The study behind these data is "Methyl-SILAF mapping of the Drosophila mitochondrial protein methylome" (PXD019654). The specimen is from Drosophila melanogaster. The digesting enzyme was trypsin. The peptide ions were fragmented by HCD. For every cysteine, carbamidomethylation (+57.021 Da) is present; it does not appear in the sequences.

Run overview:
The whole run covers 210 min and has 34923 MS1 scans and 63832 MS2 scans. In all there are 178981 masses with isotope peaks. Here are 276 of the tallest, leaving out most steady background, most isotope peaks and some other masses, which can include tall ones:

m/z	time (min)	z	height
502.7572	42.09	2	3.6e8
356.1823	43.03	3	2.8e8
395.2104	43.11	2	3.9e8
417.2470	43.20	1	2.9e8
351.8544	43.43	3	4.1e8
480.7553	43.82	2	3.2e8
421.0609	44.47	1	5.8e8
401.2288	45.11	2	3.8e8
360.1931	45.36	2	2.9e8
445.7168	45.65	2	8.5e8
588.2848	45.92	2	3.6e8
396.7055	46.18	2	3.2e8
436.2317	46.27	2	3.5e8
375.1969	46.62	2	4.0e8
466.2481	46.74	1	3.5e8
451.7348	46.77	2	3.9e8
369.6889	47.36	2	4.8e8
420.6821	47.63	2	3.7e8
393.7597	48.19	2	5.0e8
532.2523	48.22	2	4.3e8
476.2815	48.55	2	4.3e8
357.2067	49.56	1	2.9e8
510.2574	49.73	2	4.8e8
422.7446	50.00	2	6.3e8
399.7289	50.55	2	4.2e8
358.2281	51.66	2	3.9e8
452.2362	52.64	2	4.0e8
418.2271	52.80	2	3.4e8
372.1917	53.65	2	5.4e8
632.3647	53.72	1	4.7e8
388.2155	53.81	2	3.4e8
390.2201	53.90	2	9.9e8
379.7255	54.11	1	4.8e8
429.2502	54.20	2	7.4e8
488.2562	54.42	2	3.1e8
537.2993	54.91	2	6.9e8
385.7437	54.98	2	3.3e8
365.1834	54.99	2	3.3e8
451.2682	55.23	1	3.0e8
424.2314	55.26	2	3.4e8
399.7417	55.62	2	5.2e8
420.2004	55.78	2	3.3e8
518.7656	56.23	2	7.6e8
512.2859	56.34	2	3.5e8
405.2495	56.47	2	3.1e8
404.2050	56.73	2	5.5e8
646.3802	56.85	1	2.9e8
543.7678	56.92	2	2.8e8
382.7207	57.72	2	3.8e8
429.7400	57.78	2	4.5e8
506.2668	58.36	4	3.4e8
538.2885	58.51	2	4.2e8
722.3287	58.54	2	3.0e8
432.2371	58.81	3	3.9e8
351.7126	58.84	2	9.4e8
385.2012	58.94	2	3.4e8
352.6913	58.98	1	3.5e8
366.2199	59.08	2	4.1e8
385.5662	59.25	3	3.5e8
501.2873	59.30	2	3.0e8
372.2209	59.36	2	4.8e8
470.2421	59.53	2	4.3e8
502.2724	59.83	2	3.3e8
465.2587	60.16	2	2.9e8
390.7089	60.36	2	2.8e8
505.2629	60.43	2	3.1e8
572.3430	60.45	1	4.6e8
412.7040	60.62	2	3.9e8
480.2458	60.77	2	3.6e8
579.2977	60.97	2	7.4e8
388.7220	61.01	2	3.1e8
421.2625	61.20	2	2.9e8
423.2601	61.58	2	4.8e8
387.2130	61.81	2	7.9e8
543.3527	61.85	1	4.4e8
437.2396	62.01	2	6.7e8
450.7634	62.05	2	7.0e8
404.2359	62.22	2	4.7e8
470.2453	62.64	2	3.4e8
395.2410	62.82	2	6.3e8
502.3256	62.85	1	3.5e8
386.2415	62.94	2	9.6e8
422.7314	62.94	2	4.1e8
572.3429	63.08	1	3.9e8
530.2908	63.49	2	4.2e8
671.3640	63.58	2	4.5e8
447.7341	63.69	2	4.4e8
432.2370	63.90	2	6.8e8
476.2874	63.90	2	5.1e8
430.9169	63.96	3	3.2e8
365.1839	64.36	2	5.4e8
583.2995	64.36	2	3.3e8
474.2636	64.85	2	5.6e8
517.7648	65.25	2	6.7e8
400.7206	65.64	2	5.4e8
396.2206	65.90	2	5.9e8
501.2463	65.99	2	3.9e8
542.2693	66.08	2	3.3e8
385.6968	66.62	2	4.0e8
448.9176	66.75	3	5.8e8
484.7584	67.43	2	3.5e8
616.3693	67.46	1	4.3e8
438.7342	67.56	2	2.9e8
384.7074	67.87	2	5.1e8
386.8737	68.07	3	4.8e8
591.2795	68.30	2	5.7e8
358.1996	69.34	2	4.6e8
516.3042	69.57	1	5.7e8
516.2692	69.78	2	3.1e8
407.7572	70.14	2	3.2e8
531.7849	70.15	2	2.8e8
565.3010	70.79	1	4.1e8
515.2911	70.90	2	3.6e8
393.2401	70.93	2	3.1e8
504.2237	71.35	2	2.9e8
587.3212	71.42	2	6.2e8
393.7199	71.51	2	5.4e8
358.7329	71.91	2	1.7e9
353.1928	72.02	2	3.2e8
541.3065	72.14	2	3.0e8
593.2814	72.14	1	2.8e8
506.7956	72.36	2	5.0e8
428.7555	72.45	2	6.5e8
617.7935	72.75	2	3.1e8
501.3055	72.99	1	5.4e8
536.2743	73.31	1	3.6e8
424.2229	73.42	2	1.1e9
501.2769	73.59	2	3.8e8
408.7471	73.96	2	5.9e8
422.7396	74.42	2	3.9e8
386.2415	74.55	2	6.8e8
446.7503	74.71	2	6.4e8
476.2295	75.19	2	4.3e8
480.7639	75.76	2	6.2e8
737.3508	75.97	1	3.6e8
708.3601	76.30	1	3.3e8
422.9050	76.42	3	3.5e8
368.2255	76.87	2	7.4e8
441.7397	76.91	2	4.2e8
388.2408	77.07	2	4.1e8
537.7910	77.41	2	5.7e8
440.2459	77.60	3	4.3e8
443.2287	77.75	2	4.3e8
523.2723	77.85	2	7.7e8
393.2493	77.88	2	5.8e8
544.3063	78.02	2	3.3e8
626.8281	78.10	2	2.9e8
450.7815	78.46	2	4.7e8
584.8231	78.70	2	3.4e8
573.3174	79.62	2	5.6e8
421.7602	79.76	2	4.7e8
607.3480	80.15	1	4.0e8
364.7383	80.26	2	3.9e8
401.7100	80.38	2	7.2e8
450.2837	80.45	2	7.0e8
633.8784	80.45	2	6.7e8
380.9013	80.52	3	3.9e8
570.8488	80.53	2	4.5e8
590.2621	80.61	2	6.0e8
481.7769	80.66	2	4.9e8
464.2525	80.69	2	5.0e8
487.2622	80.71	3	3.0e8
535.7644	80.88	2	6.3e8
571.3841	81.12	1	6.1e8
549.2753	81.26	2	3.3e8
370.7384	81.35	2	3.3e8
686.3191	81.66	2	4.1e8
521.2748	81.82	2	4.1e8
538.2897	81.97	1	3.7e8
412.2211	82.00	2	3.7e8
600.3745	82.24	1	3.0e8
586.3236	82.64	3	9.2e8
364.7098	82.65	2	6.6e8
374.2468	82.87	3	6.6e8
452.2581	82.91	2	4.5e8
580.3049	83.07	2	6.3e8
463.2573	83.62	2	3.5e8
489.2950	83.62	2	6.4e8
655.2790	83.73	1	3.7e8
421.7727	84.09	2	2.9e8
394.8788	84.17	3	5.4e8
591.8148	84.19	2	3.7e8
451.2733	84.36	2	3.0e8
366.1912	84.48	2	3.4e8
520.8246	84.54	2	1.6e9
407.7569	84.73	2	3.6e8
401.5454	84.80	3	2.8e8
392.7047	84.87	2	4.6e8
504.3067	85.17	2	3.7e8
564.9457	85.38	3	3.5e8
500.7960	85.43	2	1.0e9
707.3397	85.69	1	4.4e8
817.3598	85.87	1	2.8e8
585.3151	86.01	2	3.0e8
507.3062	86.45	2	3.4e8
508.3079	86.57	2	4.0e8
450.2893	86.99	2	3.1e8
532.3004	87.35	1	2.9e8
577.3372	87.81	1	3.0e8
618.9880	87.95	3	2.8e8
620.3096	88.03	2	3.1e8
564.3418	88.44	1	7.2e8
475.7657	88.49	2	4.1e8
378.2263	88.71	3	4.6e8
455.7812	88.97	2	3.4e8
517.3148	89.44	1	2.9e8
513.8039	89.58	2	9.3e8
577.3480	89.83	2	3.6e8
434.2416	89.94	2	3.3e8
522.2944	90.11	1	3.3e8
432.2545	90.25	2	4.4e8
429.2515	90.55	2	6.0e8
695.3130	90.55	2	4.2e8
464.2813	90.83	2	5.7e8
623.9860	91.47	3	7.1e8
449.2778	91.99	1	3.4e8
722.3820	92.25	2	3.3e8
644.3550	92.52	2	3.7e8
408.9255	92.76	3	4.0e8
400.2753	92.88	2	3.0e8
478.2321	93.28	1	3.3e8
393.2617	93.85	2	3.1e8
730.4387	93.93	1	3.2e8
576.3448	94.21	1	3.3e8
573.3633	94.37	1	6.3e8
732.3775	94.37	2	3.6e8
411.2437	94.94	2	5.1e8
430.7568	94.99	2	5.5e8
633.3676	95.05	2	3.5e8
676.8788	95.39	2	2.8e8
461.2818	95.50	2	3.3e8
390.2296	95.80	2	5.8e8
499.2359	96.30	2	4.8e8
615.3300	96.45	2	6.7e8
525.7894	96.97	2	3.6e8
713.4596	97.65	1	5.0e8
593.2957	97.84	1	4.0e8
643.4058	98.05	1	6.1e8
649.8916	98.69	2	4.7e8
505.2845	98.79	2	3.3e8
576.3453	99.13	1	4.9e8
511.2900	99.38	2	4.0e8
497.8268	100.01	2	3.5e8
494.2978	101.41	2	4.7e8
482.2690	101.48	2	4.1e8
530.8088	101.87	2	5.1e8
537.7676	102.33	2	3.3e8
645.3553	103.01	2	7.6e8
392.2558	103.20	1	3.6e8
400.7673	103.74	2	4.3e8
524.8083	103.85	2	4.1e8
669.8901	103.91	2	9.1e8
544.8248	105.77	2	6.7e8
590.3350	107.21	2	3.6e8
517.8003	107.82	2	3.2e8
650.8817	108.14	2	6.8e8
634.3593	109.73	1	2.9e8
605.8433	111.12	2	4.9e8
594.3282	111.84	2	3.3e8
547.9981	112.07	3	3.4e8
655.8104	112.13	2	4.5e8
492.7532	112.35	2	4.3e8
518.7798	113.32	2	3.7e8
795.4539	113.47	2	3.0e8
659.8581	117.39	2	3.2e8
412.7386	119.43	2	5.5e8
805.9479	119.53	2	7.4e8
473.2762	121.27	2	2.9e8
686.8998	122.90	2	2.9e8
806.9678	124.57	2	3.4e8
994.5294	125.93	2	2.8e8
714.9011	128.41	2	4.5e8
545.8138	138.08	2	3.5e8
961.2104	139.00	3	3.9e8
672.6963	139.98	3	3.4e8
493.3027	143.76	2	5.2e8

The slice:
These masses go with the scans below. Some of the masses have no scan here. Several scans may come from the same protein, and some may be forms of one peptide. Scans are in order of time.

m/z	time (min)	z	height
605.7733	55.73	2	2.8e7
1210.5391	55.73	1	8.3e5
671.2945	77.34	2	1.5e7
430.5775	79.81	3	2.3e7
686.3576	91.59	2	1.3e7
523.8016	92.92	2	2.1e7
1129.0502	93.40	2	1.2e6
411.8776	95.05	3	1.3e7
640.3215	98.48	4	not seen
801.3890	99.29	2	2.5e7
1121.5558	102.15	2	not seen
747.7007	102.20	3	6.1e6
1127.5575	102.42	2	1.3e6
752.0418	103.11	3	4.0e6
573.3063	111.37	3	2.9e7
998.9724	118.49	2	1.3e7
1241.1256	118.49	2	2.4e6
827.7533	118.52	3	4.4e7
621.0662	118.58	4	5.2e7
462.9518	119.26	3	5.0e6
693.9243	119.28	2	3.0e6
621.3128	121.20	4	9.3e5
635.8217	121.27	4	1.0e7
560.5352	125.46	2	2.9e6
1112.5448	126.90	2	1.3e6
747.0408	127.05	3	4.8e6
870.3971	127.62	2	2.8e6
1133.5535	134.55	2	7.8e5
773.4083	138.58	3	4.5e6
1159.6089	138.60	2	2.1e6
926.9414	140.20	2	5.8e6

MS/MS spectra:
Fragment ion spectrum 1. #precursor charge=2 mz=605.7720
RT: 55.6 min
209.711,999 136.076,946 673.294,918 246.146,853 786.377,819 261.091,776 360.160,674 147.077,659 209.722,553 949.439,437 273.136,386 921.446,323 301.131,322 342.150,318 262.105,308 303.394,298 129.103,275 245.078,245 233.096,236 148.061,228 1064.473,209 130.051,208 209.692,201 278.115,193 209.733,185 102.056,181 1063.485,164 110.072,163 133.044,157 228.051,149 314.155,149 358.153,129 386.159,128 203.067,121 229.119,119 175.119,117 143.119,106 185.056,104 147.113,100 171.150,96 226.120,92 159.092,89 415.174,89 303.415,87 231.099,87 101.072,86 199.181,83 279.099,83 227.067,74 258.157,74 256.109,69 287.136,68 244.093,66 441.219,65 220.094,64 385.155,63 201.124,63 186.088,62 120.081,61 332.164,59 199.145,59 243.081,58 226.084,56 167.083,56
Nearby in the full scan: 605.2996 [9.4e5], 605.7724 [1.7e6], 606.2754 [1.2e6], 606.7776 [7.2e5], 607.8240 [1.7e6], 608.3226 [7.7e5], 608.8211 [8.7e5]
Candidate peptides:
* TREGNDLYNE	secure
What each peak is: 148.061 y(1) | 262.105 y(2) | 258.157 b(2) | 673.294 b(6) | 786.377 b(7) | 949.439 b(8) | 1063.485 b(9) | 130.051 y(1)-H2O | 244.093 y(2)-H2O | 245.078 y(2)-NH3 | 921.446 a(8) | 102.056 immonium E | 136.076 immonium Y

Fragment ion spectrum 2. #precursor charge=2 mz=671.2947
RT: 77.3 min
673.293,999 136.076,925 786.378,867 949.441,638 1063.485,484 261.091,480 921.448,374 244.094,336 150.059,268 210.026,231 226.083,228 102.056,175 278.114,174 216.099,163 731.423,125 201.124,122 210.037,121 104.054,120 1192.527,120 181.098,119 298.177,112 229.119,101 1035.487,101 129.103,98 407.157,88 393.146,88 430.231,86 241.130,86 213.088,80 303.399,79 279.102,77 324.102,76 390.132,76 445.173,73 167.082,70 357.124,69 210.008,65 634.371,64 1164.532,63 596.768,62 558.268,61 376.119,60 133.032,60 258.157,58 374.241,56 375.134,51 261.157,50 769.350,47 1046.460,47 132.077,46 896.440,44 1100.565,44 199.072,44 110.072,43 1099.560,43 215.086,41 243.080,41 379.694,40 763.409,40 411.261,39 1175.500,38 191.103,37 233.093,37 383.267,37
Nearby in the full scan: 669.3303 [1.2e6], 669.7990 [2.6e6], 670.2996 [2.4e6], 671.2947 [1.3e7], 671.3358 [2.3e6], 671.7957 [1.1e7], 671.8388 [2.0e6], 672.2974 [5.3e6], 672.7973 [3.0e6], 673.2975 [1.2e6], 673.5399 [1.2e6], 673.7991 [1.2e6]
Against scan 1, this peptide measures about 131.05 Da heavier. Shared peaks include scan 1's b(2), b(6), b(7), b(8) and b(9). Shifted by that mass: that scan's y(1) to 279.102 (y(2) here), y(2) to 393.146 (y(3) here).
Candidate peptides:
* TREGNDLYNEM	secure
What each peak is: 150.059 y(1) | 279.102 y(2) | 393.146 y(3) | 258.157 b(2) | 558.268 b(5) | 673.293 b(6) | 786.378 b(7) | 949.441 b(8) | 1063.485 b(9) | 1192.527 b(10) | 596.768 b(10)(2+) | 261.091 y(2)-H2O | 375.134 y(3)-H2O | 376.119 y(3)-NH3 | 241.130 b(2)-NH3 | 769.350 b(7)-NH3 | 1046.460 b(9)-NH3 | 1175.500 b(10)-NH3 | 921.448 a(8) | 1035.487 a(9) | 1164.532 a(10) | 201.124 internal DL-CO | 216.099 internal NE-CO | 226.083 internal NE-H2O | 229.119 internal DL | 244.094 internal NE | 278.114 internal YN | 407.157 internal YNE | 102.056 immonium E | 104.054 immonium M | 136.076 immonium Y

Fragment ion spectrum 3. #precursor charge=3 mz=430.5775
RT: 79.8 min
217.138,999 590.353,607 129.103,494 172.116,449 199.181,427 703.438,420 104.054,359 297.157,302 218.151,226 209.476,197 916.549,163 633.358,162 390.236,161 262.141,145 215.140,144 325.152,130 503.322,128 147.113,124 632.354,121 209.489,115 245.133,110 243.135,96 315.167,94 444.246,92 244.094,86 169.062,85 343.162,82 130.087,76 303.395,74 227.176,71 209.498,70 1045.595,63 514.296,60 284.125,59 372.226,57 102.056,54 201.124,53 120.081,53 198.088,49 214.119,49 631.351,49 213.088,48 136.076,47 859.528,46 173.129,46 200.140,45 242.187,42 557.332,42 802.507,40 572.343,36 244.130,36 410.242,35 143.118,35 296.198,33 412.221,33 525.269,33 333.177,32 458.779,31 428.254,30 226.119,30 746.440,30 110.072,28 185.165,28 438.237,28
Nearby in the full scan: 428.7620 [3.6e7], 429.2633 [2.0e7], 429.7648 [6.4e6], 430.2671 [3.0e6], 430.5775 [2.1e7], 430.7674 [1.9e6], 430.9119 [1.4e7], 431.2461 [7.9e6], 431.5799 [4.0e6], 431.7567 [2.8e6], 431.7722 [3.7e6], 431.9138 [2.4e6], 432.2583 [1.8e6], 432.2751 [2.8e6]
Candidate peptides:
* MIEGGVISLKDK	secure
What each peak is: 147.113 y(1) | 262.141 y(2) | 390.236 y(3) | 503.322 y(4) | 590.353 y(5) | 703.438 y(6) | 802.507 y(7) | 859.528 y(8) | 916.549 y(9) | 458.779 y(9)(2+) | 1045.595 y(10) | 245.133 b(2) | 129.103 y(1)-H2O | 130.087 y(1)-NH3 | 244.130 y(2)-H2O | 372.226 y(3)-H2O | 572.343 y(5)-H2O | 514.296 y(10)-H2O(2+) | 217.138 a(2) | 173.129 internal IS-CO | 201.124 internal IS | 214.119 internal GGV | 215.140 internal IE-CO | 242.187 internal LK | 243.135 internal IE | 244.094 internal EGG | 343.162 internal EGGV | 444.246 internal SLKD | 102.056 immonium E | 104.054 immonium M

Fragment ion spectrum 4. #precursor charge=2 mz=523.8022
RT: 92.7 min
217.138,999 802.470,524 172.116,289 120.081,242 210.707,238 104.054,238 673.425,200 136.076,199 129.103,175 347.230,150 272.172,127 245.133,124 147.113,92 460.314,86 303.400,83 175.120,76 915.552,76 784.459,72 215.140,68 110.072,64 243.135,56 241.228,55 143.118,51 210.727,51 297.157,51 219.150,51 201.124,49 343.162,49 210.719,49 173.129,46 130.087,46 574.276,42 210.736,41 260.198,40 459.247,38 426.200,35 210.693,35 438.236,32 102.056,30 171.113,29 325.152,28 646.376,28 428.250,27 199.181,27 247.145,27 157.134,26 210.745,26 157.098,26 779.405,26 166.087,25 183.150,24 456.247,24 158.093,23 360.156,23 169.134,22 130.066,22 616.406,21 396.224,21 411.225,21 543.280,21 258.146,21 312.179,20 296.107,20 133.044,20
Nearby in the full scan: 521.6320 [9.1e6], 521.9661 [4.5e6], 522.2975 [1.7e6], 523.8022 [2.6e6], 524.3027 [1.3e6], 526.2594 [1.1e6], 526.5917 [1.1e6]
Against scan 3, this peptide measures about 243.12 Da lighter. Recurring here: scan 3's b(2) and y(1). Moved by the same mass: scan 3's y(4) to 260.198 (y(2) here), y(5) to 347.230 (y(3) here), y(6) to 460.314 (y(4) here), y(8) to 616.406 (y(6) here), y(9) to 673.425 (y(7) here).
Candidate peptides:
* MIEGGVISLK	secure
What each peak is: 147.113 y(1) | 260.198 y(2) | 347.230 y(3) | 460.314 y(4) | 616.406 y(6) | 673.425 y(7) | 802.470 y(8) | 915.552 y(9) | 245.133 b(2) | 129.103 y(1)-H2O | 130.087 y(1)-NH3 | 784.459 y(8)-H2O | 217.138 a(2) | 157.098 internal GV | 173.129 internal IS-CO | 201.124 internal IS | 215.140 internal IE-CO | 243.135 internal IE | 343.162 internal EGGV | 102.056 immonium E | 104.054 immonium M

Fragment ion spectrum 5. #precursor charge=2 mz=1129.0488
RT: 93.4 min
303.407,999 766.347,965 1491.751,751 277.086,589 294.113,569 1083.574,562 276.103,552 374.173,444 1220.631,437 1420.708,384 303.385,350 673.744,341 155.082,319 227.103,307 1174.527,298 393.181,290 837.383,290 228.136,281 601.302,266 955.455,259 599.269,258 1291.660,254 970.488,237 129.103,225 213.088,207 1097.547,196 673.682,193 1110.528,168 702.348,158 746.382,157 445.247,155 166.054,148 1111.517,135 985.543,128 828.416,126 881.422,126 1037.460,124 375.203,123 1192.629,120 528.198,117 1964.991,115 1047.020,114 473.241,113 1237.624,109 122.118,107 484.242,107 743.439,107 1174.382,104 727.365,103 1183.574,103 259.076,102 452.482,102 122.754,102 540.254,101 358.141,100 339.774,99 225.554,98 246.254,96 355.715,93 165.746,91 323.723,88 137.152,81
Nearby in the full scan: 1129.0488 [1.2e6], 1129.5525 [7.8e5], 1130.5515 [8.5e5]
Candidate peptides:
* GPIDTDKTAAIHAEAPEFVQM[+15.9949]	secure
What each peak is: 166.054 y(1) | 294.113 y(2) | 393.181 y(3) | 540.254 y(4) | 766.347 y(6) | 837.383 y(7) | 1037.460 y(9) | 1174.527 y(10) | 155.082 b(2) | 484.242 b(5) | 599.269 b(6) | 727.365 b(7) | 828.416 b(8) | 970.488 b(10) | 1083.574 b(11) | 1220.631 b(12) | 1291.660 b(13) | 1420.708 b(14) | 1491.751 b(15) | 746.382 b(15)(2+) | 276.103 y(2)-H2O | 277.086 y(2)-NH3 | 1110.528 y(10)-CH4SO | 702.348 b(14)-NH3(2+) | 1192.629 a(12) | 227.103 internal PE | 228.136 internal VQ | 374.173 internal PEF | 375.203 internal FVQ | 473.241 internal PEFV | 601.302 internal PEFVQ

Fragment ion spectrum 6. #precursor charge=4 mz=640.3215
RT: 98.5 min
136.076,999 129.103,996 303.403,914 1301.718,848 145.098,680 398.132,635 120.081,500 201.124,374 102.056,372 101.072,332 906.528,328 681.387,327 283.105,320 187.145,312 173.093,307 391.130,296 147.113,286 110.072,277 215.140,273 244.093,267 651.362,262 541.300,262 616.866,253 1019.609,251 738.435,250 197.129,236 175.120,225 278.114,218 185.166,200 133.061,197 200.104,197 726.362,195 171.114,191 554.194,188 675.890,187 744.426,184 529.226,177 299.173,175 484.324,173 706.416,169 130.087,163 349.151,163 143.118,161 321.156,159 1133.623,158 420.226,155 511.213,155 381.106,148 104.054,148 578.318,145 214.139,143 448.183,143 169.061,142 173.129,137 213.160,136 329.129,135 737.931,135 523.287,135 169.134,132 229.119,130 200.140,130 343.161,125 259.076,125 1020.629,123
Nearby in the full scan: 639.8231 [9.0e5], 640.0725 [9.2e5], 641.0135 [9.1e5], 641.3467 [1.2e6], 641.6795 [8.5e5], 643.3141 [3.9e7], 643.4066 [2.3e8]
Candidate peptides:
* EGNDLYNEM[+15.9949]IEGGVISLKDKTSK isolated at M+2	probable
What each peak is: 147.113 y(1) | 578.318 y(5) | 706.416 y(6) | 906.528 y(8) | 1019.609 y(9) | 616.866 y(12)(2+) | 681.387 y(13)(2+) | 737.931 y(14)(2+) | 541.300 y(15)(3+) | 529.226 b(5) | 129.103 y(1)-H2O | 130.087 y(1)-NH3 | 169.061 b(2)-H2O | 283.105 b(3)-H2O | 398.132 b(4)-H2O | 511.213 b(5)-H2O | 102.056 a(1) | 244.093 internal EGG | 343.161 internal NDL | 391.130 internal NEM[+15.9949] | 554.194 internal YNEM[+15.9949] | 104.054 immonium M | 136.076 immonium Y | 738.435 y(14)(2+)+i

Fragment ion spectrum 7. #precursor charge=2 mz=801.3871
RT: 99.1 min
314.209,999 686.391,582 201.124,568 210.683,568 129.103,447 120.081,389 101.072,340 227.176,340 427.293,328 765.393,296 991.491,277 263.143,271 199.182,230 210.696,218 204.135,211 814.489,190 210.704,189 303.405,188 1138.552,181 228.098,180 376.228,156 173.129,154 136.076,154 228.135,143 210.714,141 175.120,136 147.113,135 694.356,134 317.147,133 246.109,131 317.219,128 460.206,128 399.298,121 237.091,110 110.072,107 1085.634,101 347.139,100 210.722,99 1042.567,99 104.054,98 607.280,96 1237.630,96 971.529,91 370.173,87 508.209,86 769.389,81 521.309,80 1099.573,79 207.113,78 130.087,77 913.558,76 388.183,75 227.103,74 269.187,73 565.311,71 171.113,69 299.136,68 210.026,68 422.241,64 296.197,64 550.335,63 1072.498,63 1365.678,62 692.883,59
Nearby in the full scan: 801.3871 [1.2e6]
Candidate peptides:
* TAAIHAEAPEFVQMS	probable
What each peak is: 237.091 y(2) | 565.311 b(6) | 694.356 b(7) | 765.393 b(8) | 991.491 b(10) | 1138.552 b(11) | 1237.630 b(12) | 1365.678 b(13) | 347.139 y(3)-H2O | 101.072 immonium Q | 104.054 immonium M | 110.072 immonium H | 120.081 immonium F

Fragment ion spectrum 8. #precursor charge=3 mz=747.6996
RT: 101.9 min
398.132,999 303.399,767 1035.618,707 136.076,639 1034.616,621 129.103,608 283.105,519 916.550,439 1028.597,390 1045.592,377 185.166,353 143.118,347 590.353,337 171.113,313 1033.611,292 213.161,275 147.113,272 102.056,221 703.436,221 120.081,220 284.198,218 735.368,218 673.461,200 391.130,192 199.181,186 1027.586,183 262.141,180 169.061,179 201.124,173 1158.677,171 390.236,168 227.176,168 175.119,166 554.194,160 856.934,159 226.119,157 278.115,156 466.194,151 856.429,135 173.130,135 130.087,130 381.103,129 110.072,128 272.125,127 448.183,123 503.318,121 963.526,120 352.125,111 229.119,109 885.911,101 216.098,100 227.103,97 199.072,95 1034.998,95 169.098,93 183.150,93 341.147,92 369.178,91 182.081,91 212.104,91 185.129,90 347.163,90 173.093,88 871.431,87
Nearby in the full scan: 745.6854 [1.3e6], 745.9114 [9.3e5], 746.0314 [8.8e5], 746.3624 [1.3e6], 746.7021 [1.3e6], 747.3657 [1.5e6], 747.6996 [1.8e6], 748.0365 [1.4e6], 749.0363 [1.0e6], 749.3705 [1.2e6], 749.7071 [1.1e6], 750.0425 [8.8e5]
Candidate peptides:
* EGNDLYNEM[+15.9949]IEGGVISLKDK isolated at M+1	secure
What each peak is: 147.113 y(1) | 262.141 y(2) | 390.236 y(3) | 503.318 y(4) | 590.353 y(5) | 703.436 y(6) | 916.550 y(9) | 1045.592 y(10) | 1158.677 y(11) | 856.429 y(15)(2+) | 129.103 y(1)-H2O | 130.087 y(1)-NH3 | 1027.586 y(10)-H2O | 169.061 b(2)-H2O | 283.105 b(3)-H2O | 398.132 b(4)-H2O | 102.056 a(1) | 391.130 internal NEM[+15.9949] | 554.194 internal YNEM[+15.9949] | 136.076 immonium Y | 856.934 y(15)(2+)+i | 1028.597 y(10)-H2O+i

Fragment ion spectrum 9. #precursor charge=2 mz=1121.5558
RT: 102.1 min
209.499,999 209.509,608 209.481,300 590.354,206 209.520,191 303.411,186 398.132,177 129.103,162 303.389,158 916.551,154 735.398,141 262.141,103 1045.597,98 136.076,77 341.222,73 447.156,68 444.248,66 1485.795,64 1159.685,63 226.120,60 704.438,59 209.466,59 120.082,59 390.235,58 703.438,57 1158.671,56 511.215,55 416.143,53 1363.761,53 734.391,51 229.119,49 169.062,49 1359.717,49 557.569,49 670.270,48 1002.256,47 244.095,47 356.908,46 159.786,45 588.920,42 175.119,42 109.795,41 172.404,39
Candidate peptides:
* EGNDLYNEM[+15.9949]IEGGVISLKDK isolated at M+2	probable
What each peak is: 262.141 y(2) | 390.235 y(3) | 590.354 y(5) | 703.438 y(6) | 916.551 y(9) | 1045.597 y(10) | 1158.671 y(11) | 416.143 b(4) | 129.103 y(1)-H2O | 169.062 b(2)-H2O | 398.132 b(4)-H2O | 511.215 b(5)-H2O | 244.095 internal EGG | 444.248 internal SLKD | 136.076 immonium Y | 704.438 y(6)+i

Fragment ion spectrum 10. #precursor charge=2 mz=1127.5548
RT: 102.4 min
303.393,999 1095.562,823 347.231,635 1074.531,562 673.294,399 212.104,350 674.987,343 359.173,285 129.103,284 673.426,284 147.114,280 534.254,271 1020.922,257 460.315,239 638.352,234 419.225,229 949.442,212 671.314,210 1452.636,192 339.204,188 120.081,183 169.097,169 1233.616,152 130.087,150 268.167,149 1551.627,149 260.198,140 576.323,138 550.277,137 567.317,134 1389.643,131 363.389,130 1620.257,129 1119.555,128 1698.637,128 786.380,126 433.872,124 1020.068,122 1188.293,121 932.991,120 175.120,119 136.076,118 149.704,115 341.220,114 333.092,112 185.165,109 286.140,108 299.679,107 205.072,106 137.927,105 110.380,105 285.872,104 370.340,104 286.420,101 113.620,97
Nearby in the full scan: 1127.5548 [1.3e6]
Against scan 2, this peptide measures about 912.52 Da heavier. The peaks in common include scan 2's b(6), b(7) and b(8).
Candidate peptides:
* TREGNDLYNEM[+15.9949]IEGGVISLK	probable
What each peak is: 147.114 y(1) | 260.198 y(2) | 347.231 y(3) | 460.315 y(4) | 673.426 y(7) | 673.294 b(6) | 786.380 b(7) | 949.442 b(8) | 1452.636 b(12) | 129.103 y(1)-H2O | 130.087 y(1)-NH3 | 1095.562 prec-CH4SO(2+) | 136.076 immonium Y

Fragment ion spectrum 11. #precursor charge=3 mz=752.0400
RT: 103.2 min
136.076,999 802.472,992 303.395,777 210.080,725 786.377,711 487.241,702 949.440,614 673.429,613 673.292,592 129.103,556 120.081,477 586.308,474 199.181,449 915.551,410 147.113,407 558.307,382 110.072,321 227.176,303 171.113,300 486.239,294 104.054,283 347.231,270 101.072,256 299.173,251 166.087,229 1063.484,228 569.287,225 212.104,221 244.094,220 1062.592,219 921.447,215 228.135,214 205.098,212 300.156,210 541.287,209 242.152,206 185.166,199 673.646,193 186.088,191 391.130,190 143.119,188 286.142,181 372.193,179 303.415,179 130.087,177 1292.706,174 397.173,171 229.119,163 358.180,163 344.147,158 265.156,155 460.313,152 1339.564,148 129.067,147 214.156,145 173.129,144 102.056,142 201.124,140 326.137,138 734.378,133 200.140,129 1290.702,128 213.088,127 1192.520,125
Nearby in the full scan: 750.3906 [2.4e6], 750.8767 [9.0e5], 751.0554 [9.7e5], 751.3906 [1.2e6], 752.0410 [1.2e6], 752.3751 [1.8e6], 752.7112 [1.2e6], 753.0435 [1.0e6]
Same neutral mass as scan 10, in a different charge state. The peaks in common include scan 10's b(6), b(7), b(8), y(1), y(3), y(4) and y(7).
Candidate peptides:
* TREGNDLYNEM[+15.9949]IEGGVISLK	secure
What each peak is: 147.113 y(1) | 347.231 y(3) | 460.313 y(4) | 673.429 y(7) | 802.472 y(8) | 915.551 y(9) | 1062.592 y(10) | 673.292 b(6) | 786.377 b(7) | 949.440 b(8) | 1063.484 b(9) | 1192.520 b(10) | 1339.564 b(11) | 129.103 y(1)-H2O | 130.087 y(1)-NH3 | 921.447 a(8) | 244.094 internal EGG | 300.156 internal IEG | 391.130 internal NEM[+15.9949] | 102.056 immonium E | 104.054 immonium M | 136.076 immonium Y

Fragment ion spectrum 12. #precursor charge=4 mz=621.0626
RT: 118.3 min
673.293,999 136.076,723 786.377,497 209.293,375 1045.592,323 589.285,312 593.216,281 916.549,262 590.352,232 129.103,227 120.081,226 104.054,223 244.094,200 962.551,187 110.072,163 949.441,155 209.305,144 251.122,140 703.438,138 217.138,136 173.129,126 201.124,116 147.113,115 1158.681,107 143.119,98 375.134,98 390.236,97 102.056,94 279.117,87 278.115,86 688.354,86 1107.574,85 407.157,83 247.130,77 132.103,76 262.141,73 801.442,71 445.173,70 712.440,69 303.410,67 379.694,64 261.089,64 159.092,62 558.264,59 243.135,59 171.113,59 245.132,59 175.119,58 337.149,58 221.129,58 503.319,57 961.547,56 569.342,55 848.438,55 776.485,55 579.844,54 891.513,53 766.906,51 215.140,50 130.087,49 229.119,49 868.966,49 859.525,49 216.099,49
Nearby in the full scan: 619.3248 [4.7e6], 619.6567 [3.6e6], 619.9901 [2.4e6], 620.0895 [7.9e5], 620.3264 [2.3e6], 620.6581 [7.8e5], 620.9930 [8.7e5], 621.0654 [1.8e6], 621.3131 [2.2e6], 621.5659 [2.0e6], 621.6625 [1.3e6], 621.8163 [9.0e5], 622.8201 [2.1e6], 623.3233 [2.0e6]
Compared with scan 2, the neutral mass is about 1139.65 Da heavier. Recurring here: scan 2's b(5), b(6), b(7) and b(8).
Candidate peptides:
* TREGNDLYNEMIEGGVISLKDK	secure
What each peak is: 147.113 y(1) | 262.141 y(2) | 390.236 y(3) | 503.319 y(4) | 590.352 y(5) | 703.438 y(6) | 859.525 y(8) | 916.549 y(9) | 1045.592 y(10) | 1158.681 y(11) | 579.844 y(11)(2+) | 766.906 y(14)(2+) | 848.438 y(15)(2+) | 558.264 b(5) | 673.293 b(6) | 337.149 b(6)(2+) | 786.377 b(7) | 949.441 b(8) | 129.103 y(1)-H2O | 130.087 y(1)-NH3 | 173.129 internal IS-CO | 201.124 internal IS | 215.140 internal IE-CO | 216.099 internal NE-CO | 217.138 internal MI-CO | 229.119 internal DL | 243.135 internal IE | 244.094 internal NE | 245.132 internal MI | 261.089 internal EM | 278.115 internal YN | 375.134 internal NEM | 407.157 internal YNE | 102.056 immonium E | 104.054 immonium M | 136.076 immonium Y

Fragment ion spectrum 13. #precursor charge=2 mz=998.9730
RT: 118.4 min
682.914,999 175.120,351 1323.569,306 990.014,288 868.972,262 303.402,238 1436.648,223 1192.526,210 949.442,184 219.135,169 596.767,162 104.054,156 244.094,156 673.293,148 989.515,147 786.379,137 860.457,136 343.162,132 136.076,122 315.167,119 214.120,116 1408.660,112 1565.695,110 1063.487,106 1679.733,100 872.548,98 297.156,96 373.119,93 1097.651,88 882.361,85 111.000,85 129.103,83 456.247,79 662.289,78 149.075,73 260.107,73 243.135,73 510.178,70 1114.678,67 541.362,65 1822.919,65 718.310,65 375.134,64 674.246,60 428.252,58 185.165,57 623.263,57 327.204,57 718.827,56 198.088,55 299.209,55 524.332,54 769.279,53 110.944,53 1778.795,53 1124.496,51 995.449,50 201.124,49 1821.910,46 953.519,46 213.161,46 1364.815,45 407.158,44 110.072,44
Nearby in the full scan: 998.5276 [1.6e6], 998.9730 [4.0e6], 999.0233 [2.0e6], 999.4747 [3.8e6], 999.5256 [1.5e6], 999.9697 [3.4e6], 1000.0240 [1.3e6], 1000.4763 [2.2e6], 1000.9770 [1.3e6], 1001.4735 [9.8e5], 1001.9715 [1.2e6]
Against scan 12, this peptide measures about 484.29 Da lighter. The peaks in common include scan 12's b(6), b(7) and b(8).
Candidate peptides:
* TREGNDLYNEMIEGGVIS	secure
What each peak is: 219.135 y(2) | 673.293 b(6) | 786.379 b(7) | 949.442 b(8) | 1063.487 b(9) | 1192.526 b(10) | 596.767 b(10)(2+) | 1323.569 b(11) | 662.289 b(11)(2+) | 1436.648 b(12) | 718.827 b(12)(2+) | 1565.695 b(13) | 1679.733 b(15) | 1778.795 b(16) | 201.124 y(2)-H2O | 1408.660 a(12) | 214.120 internal GGV | 244.094 internal EGG | 327.204 internal GGVI | 343.162 internal NDL | 375.134 internal NEM | 407.158 internal YNE | 104.054 immonium M | 136.076 immonium Y

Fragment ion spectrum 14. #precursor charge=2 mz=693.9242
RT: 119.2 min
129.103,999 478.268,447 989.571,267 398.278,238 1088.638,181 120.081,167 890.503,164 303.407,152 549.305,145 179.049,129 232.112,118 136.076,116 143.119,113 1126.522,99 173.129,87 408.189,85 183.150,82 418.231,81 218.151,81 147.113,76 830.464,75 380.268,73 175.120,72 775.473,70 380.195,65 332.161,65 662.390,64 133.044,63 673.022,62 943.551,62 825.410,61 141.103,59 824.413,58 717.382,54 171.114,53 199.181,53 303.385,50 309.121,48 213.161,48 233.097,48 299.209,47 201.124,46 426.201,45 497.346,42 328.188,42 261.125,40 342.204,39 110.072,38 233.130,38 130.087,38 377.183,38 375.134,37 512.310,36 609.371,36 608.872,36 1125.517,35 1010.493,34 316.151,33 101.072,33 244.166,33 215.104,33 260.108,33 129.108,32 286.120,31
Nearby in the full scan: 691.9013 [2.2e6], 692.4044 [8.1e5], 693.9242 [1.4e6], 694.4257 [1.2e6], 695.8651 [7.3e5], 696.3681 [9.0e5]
Candidate peptides:
* GIKVVDLLAPYAK	secure
What each peak is: 147.113 y(1) | 218.151 y(2) | 478.268 y(4) | 549.305 y(5) | 662.390 y(6) | 775.473 y(7) | 890.503 y(8) | 989.571 y(9) | 1088.638 y(10) | 608.872 y(11)(2+) | 171.114 b(2) | 299.209 b(3) | 398.278 b(4) | 497.346 b(5) | 129.103 y(1)-H2O | 130.087 y(1)-NH3 | 201.124 y(2)-NH3 | 380.268 b(4)-H2O | 143.119 a(2) | 328.188 internal VDL | 332.161 internal APY | 342.204 internal DLL | 136.076 immonium Y | 609.371 y(11)(2+)+i

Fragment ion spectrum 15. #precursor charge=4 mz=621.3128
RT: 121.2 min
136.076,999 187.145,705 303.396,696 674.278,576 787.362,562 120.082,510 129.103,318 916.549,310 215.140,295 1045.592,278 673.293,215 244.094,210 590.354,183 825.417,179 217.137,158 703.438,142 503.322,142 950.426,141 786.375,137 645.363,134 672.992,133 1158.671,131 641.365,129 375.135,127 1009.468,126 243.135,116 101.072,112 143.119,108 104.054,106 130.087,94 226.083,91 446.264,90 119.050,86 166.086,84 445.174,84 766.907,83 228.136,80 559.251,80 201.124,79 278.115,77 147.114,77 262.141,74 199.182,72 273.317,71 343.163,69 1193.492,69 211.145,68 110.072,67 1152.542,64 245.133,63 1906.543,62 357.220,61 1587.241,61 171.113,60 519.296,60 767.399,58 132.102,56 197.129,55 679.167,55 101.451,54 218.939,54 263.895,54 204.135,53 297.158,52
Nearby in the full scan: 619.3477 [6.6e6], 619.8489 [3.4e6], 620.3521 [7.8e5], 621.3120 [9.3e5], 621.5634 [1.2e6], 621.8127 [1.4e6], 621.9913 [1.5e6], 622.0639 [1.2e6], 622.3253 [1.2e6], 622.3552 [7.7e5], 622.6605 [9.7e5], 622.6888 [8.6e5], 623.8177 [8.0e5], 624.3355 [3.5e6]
Compared with scan 12, this peptide measures about 1.00 Da heavier. Recurring here: scan 12's y(2), y(4), y(5), y(6), y(9), y(10), y(11) and y(14)(2+). Shifted by that mass: scan 12's b(5) to 559.251, b(6) to 674.278, b(7) to 787.362, b(8) to 950.426.
Candidate peptides:
* TREGN[+0.9840]DLYNEMIEGGVISLKDK	probable
What each peak is: 147.114 y(1) | 262.141 y(2) | 503.322 y(4) | 590.354 y(5) | 703.438 y(6) | 916.549 y(9) | 1045.592 y(10) | 1158.671 y(11) | 645.363 y(12)(2+) | 766.907 y(14)(2+) | 559.251 b(5) | 674.278 b(6) | 787.362 b(7) | 950.426 b(8) | 129.103 y(1)-H2O | 130.087 y(1)-NH3 | 201.124 internal IS | 215.140 internal IE-CO | 217.137 internal MI-CO | 226.083 internal NE-H2O | 243.135 internal IE | 244.094 internal NE | 245.133 internal MI | 278.115 internal YN | 343.163 internal EGGV | 375.135 internal NEM | 104.054 immonium M | 136.076 immonium Y

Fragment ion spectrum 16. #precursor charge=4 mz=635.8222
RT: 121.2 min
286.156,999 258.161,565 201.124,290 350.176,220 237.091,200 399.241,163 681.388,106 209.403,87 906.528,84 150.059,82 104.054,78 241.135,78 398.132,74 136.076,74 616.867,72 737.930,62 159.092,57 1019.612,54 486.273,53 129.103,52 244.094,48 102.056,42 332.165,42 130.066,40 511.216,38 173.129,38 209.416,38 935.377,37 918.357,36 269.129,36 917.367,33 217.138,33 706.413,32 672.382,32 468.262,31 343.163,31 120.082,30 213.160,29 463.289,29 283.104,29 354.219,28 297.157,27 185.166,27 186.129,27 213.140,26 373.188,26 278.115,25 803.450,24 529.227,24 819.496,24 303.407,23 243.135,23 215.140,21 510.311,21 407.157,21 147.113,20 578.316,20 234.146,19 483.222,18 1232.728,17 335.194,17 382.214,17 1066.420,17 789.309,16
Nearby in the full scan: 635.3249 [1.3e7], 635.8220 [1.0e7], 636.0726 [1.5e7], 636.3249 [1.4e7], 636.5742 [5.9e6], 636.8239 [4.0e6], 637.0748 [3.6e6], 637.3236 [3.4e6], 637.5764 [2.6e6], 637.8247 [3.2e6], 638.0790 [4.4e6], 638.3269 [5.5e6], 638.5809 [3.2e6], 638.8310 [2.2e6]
Candidate peptides:
* EGNDLYNEMIEGGVISLKDKTSK	secure
What each peak is: 147.113 y(1) | 234.146 y(2) | 335.194 y(3) | 463.289 y(4) | 578.316 y(5) | 706.413 y(6) | 819.496 y(7) | 906.528 y(8) | 1019.612 y(9) | 510.311 y(9)(2+) | 1232.728 y(12) | 616.867 y(12)(2+) | 681.388 y(13)(2+) | 737.930 y(14)(2+) | 803.450 y(15)(2+) | 529.227 b(5) | 935.377 b(8) | 1066.420 b(9) | 129.103 y(1)-H2O | 672.382 y(13)-H2O(2+) | 283.104 b(3)-H2O | 398.132 b(4)-H2O | 511.216 b(5)-H2O | 789.309 b(7)-NH3 | 917.367 b(8)-H2O | 918.357 b(8)-NH3 | 102.056 a(1) | 244.094 internal EGG | 343.163 internal NDL | 407.157 internal YNE | 104.054 immonium M | 136.076 immonium Y

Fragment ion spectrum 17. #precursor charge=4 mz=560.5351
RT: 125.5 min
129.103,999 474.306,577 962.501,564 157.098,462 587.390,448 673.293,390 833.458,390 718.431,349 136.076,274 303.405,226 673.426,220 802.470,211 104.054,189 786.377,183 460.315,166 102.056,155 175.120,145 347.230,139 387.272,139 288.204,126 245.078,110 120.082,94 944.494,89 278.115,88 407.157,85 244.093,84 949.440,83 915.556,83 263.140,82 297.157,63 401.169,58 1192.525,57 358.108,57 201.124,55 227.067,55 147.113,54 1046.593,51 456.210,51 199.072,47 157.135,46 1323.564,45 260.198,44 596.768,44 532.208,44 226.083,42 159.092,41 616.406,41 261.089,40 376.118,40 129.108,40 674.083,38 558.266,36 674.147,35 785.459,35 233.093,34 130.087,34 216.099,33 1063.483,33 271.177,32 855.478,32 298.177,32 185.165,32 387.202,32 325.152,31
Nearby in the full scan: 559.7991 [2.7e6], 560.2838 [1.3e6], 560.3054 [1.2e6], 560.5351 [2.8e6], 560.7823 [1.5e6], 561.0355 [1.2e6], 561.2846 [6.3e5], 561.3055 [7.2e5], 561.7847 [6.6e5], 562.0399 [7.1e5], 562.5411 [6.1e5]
Candidate peptides:
* TREGNDLYNEMIEGGVISLK isolated at M+1	secure
What each peak is: 147.113 y(1) | 260.198 y(2) | 347.230 y(3) | 460.315 y(4) | 616.406 y(6) | 673.426 y(7) | 802.470 y(8) | 915.556 y(9) | 1046.593 y(10) | 387.202 b(3) | 558.266 b(5) | 673.293 b(6) | 786.377 b(7) | 949.440 b(8) | 1063.483 b(9) | 1192.525 b(10) | 596.768 b(10)(2+) | 1323.564 b(11) | 129.103 y(1)-H2O | 130.087 y(1)-NH3 | 226.083 internal EGG-H2O | 244.093 internal EGG | 407.157 internal YNE | 102.056 immonium E | 104.054 immonium M | 136.076 immonium Y

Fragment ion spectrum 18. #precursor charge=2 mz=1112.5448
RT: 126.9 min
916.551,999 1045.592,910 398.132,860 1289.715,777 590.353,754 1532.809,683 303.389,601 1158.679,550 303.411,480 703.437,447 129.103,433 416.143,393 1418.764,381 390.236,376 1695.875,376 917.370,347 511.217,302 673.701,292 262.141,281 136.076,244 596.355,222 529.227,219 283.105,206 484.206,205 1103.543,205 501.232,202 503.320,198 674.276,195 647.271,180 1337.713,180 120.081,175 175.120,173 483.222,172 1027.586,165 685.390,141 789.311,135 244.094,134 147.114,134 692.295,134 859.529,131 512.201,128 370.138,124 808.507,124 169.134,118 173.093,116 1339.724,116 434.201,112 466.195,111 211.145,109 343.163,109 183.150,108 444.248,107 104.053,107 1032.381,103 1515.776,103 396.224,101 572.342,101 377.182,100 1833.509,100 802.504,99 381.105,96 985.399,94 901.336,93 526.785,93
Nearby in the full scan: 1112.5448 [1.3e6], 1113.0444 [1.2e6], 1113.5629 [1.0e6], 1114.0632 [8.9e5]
Relative to scan 12, the neutral mass is about 257.15 Da lighter. Recurring here: scan 12's y(3), y(4), y(5), y(6), y(8), y(9), y(10) and y(11). Shifted by that mass: scan 12's b(6) to 416.143 (b(4) here), b(7) to 529.227 (b(5) here), b(8) to 692.295 (b(6) here).
Candidate peptides:
* EGNDLYNEMIEGGVISLKDK	secure
What each peak is: 147.114 y(1) | 262.141 y(2) | 390.236 y(3) | 503.320 y(4) | 590.353 y(5) | 703.437 y(6) | 802.504 y(7) | 859.529 y(8) | 916.551 y(9) | 1045.592 y(10) | 1158.679 y(11) | 1289.715 y(12) | 1418.764 y(13) | 1532.809 y(14) | 1695.875 y(15) | 416.143 b(4) | 529.227 b(5) | 692.295 b(6) | 129.103 y(1)-H2O | 572.342 y(5)-H2O | 1027.586 y(10)-H2O | 1515.776 y(14)-NH3 | 283.105 b(3)-H2O | 398.132 b(4)-H2O | 511.217 b(5)-H2O | 512.201 b(5)-NH3 | 674.276 b(6)-H2O | 789.311 b(7)-NH3 | 917.370 b(8)-H2O | 501.232 a(5) | 1103.543 prec-H2O(2+) | 244.094 internal NE | 343.163 internal NDL | 444.248 internal SLKD | 104.053 immonium M | 136.076 immonium Y

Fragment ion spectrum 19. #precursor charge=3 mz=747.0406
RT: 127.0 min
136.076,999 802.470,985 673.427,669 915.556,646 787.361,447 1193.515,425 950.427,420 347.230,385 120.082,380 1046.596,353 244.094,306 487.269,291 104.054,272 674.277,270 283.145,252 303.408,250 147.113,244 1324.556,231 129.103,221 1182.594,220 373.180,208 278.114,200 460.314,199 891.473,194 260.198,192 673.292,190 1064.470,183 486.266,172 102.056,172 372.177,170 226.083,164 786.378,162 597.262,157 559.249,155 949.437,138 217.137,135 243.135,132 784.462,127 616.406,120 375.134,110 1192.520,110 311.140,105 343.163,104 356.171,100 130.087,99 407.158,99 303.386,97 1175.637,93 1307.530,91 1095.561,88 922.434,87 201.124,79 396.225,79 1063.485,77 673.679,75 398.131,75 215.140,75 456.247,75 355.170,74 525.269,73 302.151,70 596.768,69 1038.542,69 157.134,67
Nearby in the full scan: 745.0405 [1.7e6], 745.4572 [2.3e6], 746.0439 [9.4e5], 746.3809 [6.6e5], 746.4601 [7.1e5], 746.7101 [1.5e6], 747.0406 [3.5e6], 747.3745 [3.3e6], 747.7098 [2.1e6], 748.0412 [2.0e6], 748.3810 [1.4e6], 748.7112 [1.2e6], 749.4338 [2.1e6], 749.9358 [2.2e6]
Against scan 15, this peptide measures about 243.12 Da lighter. Recurring here: that scan's b(5), b(6), b(7), b(8) and y(1). Moved by the same mass: that scan's y(4) to 260.198 (y(2) here), y(5) to 347.230 (y(3) here), y(6) to 460.314 (y(4) here), y(9) to 673.427 (y(7) here), y(10) to 802.470 (y(8) here).
Candidate peptides:
* TREGN[+0.9840]DLYNEMIEGGVISLK	probable
What each peak is: 147.113 y(1) | 260.198 y(2) | 347.230 y(3) | 460.314 y(4) | 616.406 y(6) | 673.427 y(7) | 802.470 y(8) | 915.556 y(9) | 1046.596 y(10) | 1175.637 y(11) | 559.249 b(5) | 674.277 b(6) | 787.361 b(7) | 950.427 b(8) | 1064.470 b(9) | 1193.515 b(10) | 597.262 b(10)(2+) | 1324.556 b(11) | 129.103 y(1)-H2O | 130.087 y(1)-NH3 | 784.462 y(8)-H2O | 1307.530 b(11)-NH3 | 922.434 a(8) | 201.124 internal IS | 215.140 internal IE-CO | 226.083 internal NE-H2O | 243.135 internal IE | 244.094 internal NE | 278.114 internal YN | 343.163 internal EGGV | 375.134 internal NEM | 407.158 internal YNE | 102.056 immonium E | 104.054 immonium M | 136.076 immonium Y

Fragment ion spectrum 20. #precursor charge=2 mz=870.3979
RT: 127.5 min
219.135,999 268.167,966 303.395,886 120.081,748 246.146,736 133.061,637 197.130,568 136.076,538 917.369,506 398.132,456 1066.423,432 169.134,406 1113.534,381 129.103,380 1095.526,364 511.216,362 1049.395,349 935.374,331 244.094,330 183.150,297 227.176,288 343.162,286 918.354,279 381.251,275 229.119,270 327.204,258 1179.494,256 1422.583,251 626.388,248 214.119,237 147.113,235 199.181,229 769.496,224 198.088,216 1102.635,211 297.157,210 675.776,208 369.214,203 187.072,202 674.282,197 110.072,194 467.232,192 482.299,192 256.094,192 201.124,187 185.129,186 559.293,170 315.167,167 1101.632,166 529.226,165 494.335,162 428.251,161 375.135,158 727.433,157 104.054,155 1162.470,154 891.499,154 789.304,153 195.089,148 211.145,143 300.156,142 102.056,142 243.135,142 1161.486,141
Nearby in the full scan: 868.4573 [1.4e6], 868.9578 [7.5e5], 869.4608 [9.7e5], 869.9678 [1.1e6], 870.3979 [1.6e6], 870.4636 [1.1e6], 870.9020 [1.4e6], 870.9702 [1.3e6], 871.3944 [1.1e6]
Compared with scan 13, the neutral mass is about 257.15 Da lighter. Shared peaks include that scan's y(2). Moved by the same mass: scan 13's b(7) to 529.226 (b(5) here), b(10) to 935.374 (b(8) here), b(11) to 1066.423 (b(9) here), b(12) to 1179.494 (b(10) here), b(15) to 1422.583 (b(13) here).
Candidate peptides:
* EGNDLYNEMIEGGVIS	probable
What each peak is: 219.135 y(2) | 187.072 b(2) | 529.226 b(5) | 935.374 b(8) | 1066.423 b(9) | 1179.494 b(10) | 1422.583 b(13) | 201.124 y(2)-H2O | 398.132 b(4)-H2O | 511.216 b(5)-H2O | 674.282 b(6)-H2O | 789.304 b(7)-NH3 | 917.369 b(8)-H2O | 918.354 b(8)-NH3 | 1049.395 b(9)-NH3 | 1161.486 b(10)-H2O | 1162.470 b(10)-NH3 | 102.056 a(1) | 214.119 internal GGV | 244.094 internal EGG | 300.156 internal IEG | 327.204 internal GGVI | 343.162 internal NDL | 375.135 internal NEM | 104.054 immonium M | 136.076 immonium Y

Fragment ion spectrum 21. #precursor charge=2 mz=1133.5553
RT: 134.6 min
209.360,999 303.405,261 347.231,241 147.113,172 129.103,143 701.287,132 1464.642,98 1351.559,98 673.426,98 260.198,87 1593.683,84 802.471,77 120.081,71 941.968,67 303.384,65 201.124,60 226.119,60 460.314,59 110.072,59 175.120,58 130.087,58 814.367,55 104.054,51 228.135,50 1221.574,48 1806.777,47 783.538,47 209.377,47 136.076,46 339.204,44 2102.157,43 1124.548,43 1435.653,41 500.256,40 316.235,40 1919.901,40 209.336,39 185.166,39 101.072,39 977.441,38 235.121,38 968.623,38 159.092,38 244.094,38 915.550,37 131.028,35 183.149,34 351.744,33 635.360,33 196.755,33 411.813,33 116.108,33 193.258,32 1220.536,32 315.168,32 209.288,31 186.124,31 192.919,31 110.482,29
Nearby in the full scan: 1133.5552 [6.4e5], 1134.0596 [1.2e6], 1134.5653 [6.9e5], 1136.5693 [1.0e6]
Relative to scan 11, the neutral mass is about 12.00 Da heavier. Shared peaks include that scan's y(1), y(3), y(4), y(7), y(8) and y(9). Shifted by that mass: scan 11's b(11) to 1351.559.
Candidate peptides:
* [+27.9949]-TREGNDLYNEMIEGGVISLK	favoured
What each peak is: 147.113 y(1) | 260.198 y(2) | 347.231 y(3) | 460.314 y(4) | 673.426 y(7) | 802.471 y(8) | 915.550 y(9) | 701.287 b(6) | 814.367 b(7) | 977.441 b(8) | 1220.536 b(10) | 1351.559 b(11) | 1464.642 b(12) | 1593.683 b(13) | 1806.777 b(16) | 1919.901 b(17) | 129.103 y(1)-H2O | 130.087 y(1)-NH3 | 1124.548 prec-H2O(2+) | 244.094 internal EGG | 104.054 immonium M | 136.076 immonium Y

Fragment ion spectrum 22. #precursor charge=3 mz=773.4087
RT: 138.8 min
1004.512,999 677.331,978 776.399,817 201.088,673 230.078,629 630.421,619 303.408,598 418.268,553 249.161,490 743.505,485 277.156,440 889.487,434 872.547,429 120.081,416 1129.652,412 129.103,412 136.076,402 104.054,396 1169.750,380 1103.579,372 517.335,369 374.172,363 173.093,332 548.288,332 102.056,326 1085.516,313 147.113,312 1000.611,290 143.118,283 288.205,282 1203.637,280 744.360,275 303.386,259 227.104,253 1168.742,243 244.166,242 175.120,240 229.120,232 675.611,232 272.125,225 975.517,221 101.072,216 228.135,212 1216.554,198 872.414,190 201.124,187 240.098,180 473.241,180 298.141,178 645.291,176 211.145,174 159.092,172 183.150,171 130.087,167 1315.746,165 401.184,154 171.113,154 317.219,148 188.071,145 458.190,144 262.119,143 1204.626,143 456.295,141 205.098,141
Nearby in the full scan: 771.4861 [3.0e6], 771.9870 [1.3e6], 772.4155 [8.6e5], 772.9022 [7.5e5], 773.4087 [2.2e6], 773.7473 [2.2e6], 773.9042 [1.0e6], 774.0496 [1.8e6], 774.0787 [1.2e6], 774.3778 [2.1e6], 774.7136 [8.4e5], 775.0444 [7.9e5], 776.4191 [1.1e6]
Candidate peptides:
* AEAPEFVQMSVEQEILVTGIK	secure
What each peak is: 147.113 y(1) | 317.219 y(3) | 418.268 y(4) | 517.335 y(5) | 630.421 y(6) | 743.505 y(7) | 872.547 y(8) | 1000.611 y(9) | 1129.652 y(10) | 1315.746 y(12) | 975.517 y(17)(2+) | 201.088 b(2) | 272.125 b(3) | 645.291 b(6) | 744.360 b(7) | 872.414 b(8) | 129.103 y(1)-H2O | 130.087 y(1)-NH3 | 201.124 y(4)-NH3(2+) | 173.093 a(2) | 298.141 internal EAP | 374.172 internal PEF | 473.241 internal PEFV | 101.072 immonium Q | 102.056 immonium E | 104.054 immonium M | 120.081 immonium F

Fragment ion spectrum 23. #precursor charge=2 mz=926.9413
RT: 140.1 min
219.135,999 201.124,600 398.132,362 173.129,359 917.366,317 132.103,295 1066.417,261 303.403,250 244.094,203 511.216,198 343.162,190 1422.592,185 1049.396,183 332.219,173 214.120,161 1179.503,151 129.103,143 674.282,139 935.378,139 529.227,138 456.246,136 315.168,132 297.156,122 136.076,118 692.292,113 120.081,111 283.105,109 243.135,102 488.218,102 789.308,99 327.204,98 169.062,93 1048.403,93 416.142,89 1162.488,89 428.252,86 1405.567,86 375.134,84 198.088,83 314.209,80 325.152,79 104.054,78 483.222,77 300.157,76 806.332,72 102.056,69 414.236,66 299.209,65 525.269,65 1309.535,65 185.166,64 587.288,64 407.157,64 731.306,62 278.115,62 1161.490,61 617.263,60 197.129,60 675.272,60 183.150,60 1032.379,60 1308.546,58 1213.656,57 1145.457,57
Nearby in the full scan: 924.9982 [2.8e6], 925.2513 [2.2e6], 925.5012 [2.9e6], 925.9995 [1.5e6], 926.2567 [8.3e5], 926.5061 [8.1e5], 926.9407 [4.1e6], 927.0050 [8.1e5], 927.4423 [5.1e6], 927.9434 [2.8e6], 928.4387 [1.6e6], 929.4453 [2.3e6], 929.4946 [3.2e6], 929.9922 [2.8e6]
Relative to scan 20, the neutral mass is about 113.09 Da heavier. Shared peaks include that scan's b(5), b(8), b(9), b(10) and b(13). Moved by the same mass: that scan's y(2) to 332.219 (y(3) here).
Candidate peptides:
* EGNDLYNEMIEGGVISL	secure
What each peak is: 132.103 y(1) | 219.135 y(2) | 332.219 y(3) | 416.142 b(4) | 529.227 b(5) | 692.292 b(6) | 806.332 b(7) | 935.378 b(8) | 1066.417 b(9) | 1179.503 b(10) | 1308.546 b(11) | 1422.592 b(13) | 201.124 y(2)-H2O | 314.209 y(3)-H2O | 169.062 b(2)-H2O | 283.105 b(3)-H2O | 398.132 b(4)-H2O | 511.216 b(5)-H2O | 674.282 b(6)-H2O | 789.308 b(7)-NH3 | 917.366 b(8)-H2O | 1048.403 b(9)-H2O | 1049.396 b(9)-NH3 | 1161.490 b(10)-H2O | 1405.567 b(13)-NH3 | 102.056 a(1) | 214.120 internal GGV | 243.135 internal IE | 244.094 internal NE | 278.115 internal YN | 300.157 internal IEG | 327.204 internal GGVI | 343.162 internal NDL | 375.134 internal NEM | 407.157 internal YNE | 488.218 internal NEMI | 104.054 immonium M | 136.076 immonium Y

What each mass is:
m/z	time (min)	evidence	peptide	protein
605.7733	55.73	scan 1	TREGNDLYNE	ATPsynbeta
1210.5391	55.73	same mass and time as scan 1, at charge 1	TREGNDLYNE	ATPsynbeta
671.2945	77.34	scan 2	TREGNDLYNEM	ATPsynbeta
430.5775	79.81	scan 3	MIEGGVISLKDK	ATPsynbeta
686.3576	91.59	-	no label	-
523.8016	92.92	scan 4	MIEGGVISLK	ATPsynbeta
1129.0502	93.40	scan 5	GPIDTDKTAAIHAEAPEFVQM[+15.9949]	ATPsynbeta
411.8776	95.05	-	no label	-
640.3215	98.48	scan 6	EGNDLYNEM[+15.9949]IEGGVISLKDKTSK isolated at M+2	ATPsynbeta
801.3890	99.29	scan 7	TAAIHAEAPEFVQMS	ATPsynbeta
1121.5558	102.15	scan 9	EGNDLYNEM[+15.9949]IEGGVISLKDK isolated at M+2	ATPsynbeta
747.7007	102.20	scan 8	EGNDLYNEM[+15.9949]IEGGVISLKDK isolated at M+1	ATPsynbeta
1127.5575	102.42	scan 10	TREGNDLYNEM[+15.9949]IEGGVISLK	ATPsynbeta
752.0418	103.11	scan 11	TREGNDLYNEM[+15.9949]IEGGVISLK	ATPsynbeta
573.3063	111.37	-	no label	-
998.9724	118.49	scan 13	TREGNDLYNEMIEGGVIS	ATPsynbeta
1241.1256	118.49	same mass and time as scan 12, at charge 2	TREGNDLYNEMIEGGVISLKDK	ATPsynbeta
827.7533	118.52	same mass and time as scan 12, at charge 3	TREGNDLYNEMIEGGVISLKDK	ATPsynbeta
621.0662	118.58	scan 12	TREGNDLYNEMIEGGVISLKDK	ATPsynbeta
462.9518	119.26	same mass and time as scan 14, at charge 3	GIKVVDLLAPYAK	ATPsynbeta
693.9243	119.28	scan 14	GIKVVDLLAPYAK	ATPsynbeta
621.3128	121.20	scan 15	TREGN[+0.9840]DLYNEMIEGGVISLKDK	ATPsynbeta
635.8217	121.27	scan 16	EGNDLYNEMIEGGVISLKDKTSK	ATPsynbeta
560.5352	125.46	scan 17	TREGNDLYNEMIEGGVISLK isolated at M+1	ATPsynbeta
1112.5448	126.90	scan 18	EGNDLYNEMIEGGVISLKDK	ATPsynbeta
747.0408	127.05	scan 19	TREGN[+0.9840]DLYNEMIEGGVISLK	ATPsynbeta
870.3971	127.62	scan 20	EGNDLYNEMIEGGVIS	ATPsynbeta
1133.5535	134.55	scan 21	[+27.9949]-TREGNDLYNEMIEGGVISLK (uncertain)	ATPsynbeta, if the peptide is right
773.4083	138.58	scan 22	AEAPEFVQMSVEQEILVTGIK	ATPsynbeta
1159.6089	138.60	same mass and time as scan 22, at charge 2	AEAPEFVQMSVEQEILVTGIK	ATPsynbeta
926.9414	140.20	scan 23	EGNDLYNEMIEGGVISL	ATPsynbeta

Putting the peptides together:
- Scans 1, 2, 3, 4, 5, 6, 7, 8, 9, 10, 11, 12, 13, 14, 15, 16, 17, 18, 19, 20, 22 and 23: 15 peptides of ATP synthase subunit beta, mitochondrial (ATPsynbeta, Q05825). These scans cover residues 133-175 and 217-241 of its 505 residues. Scan 21 may belong here too.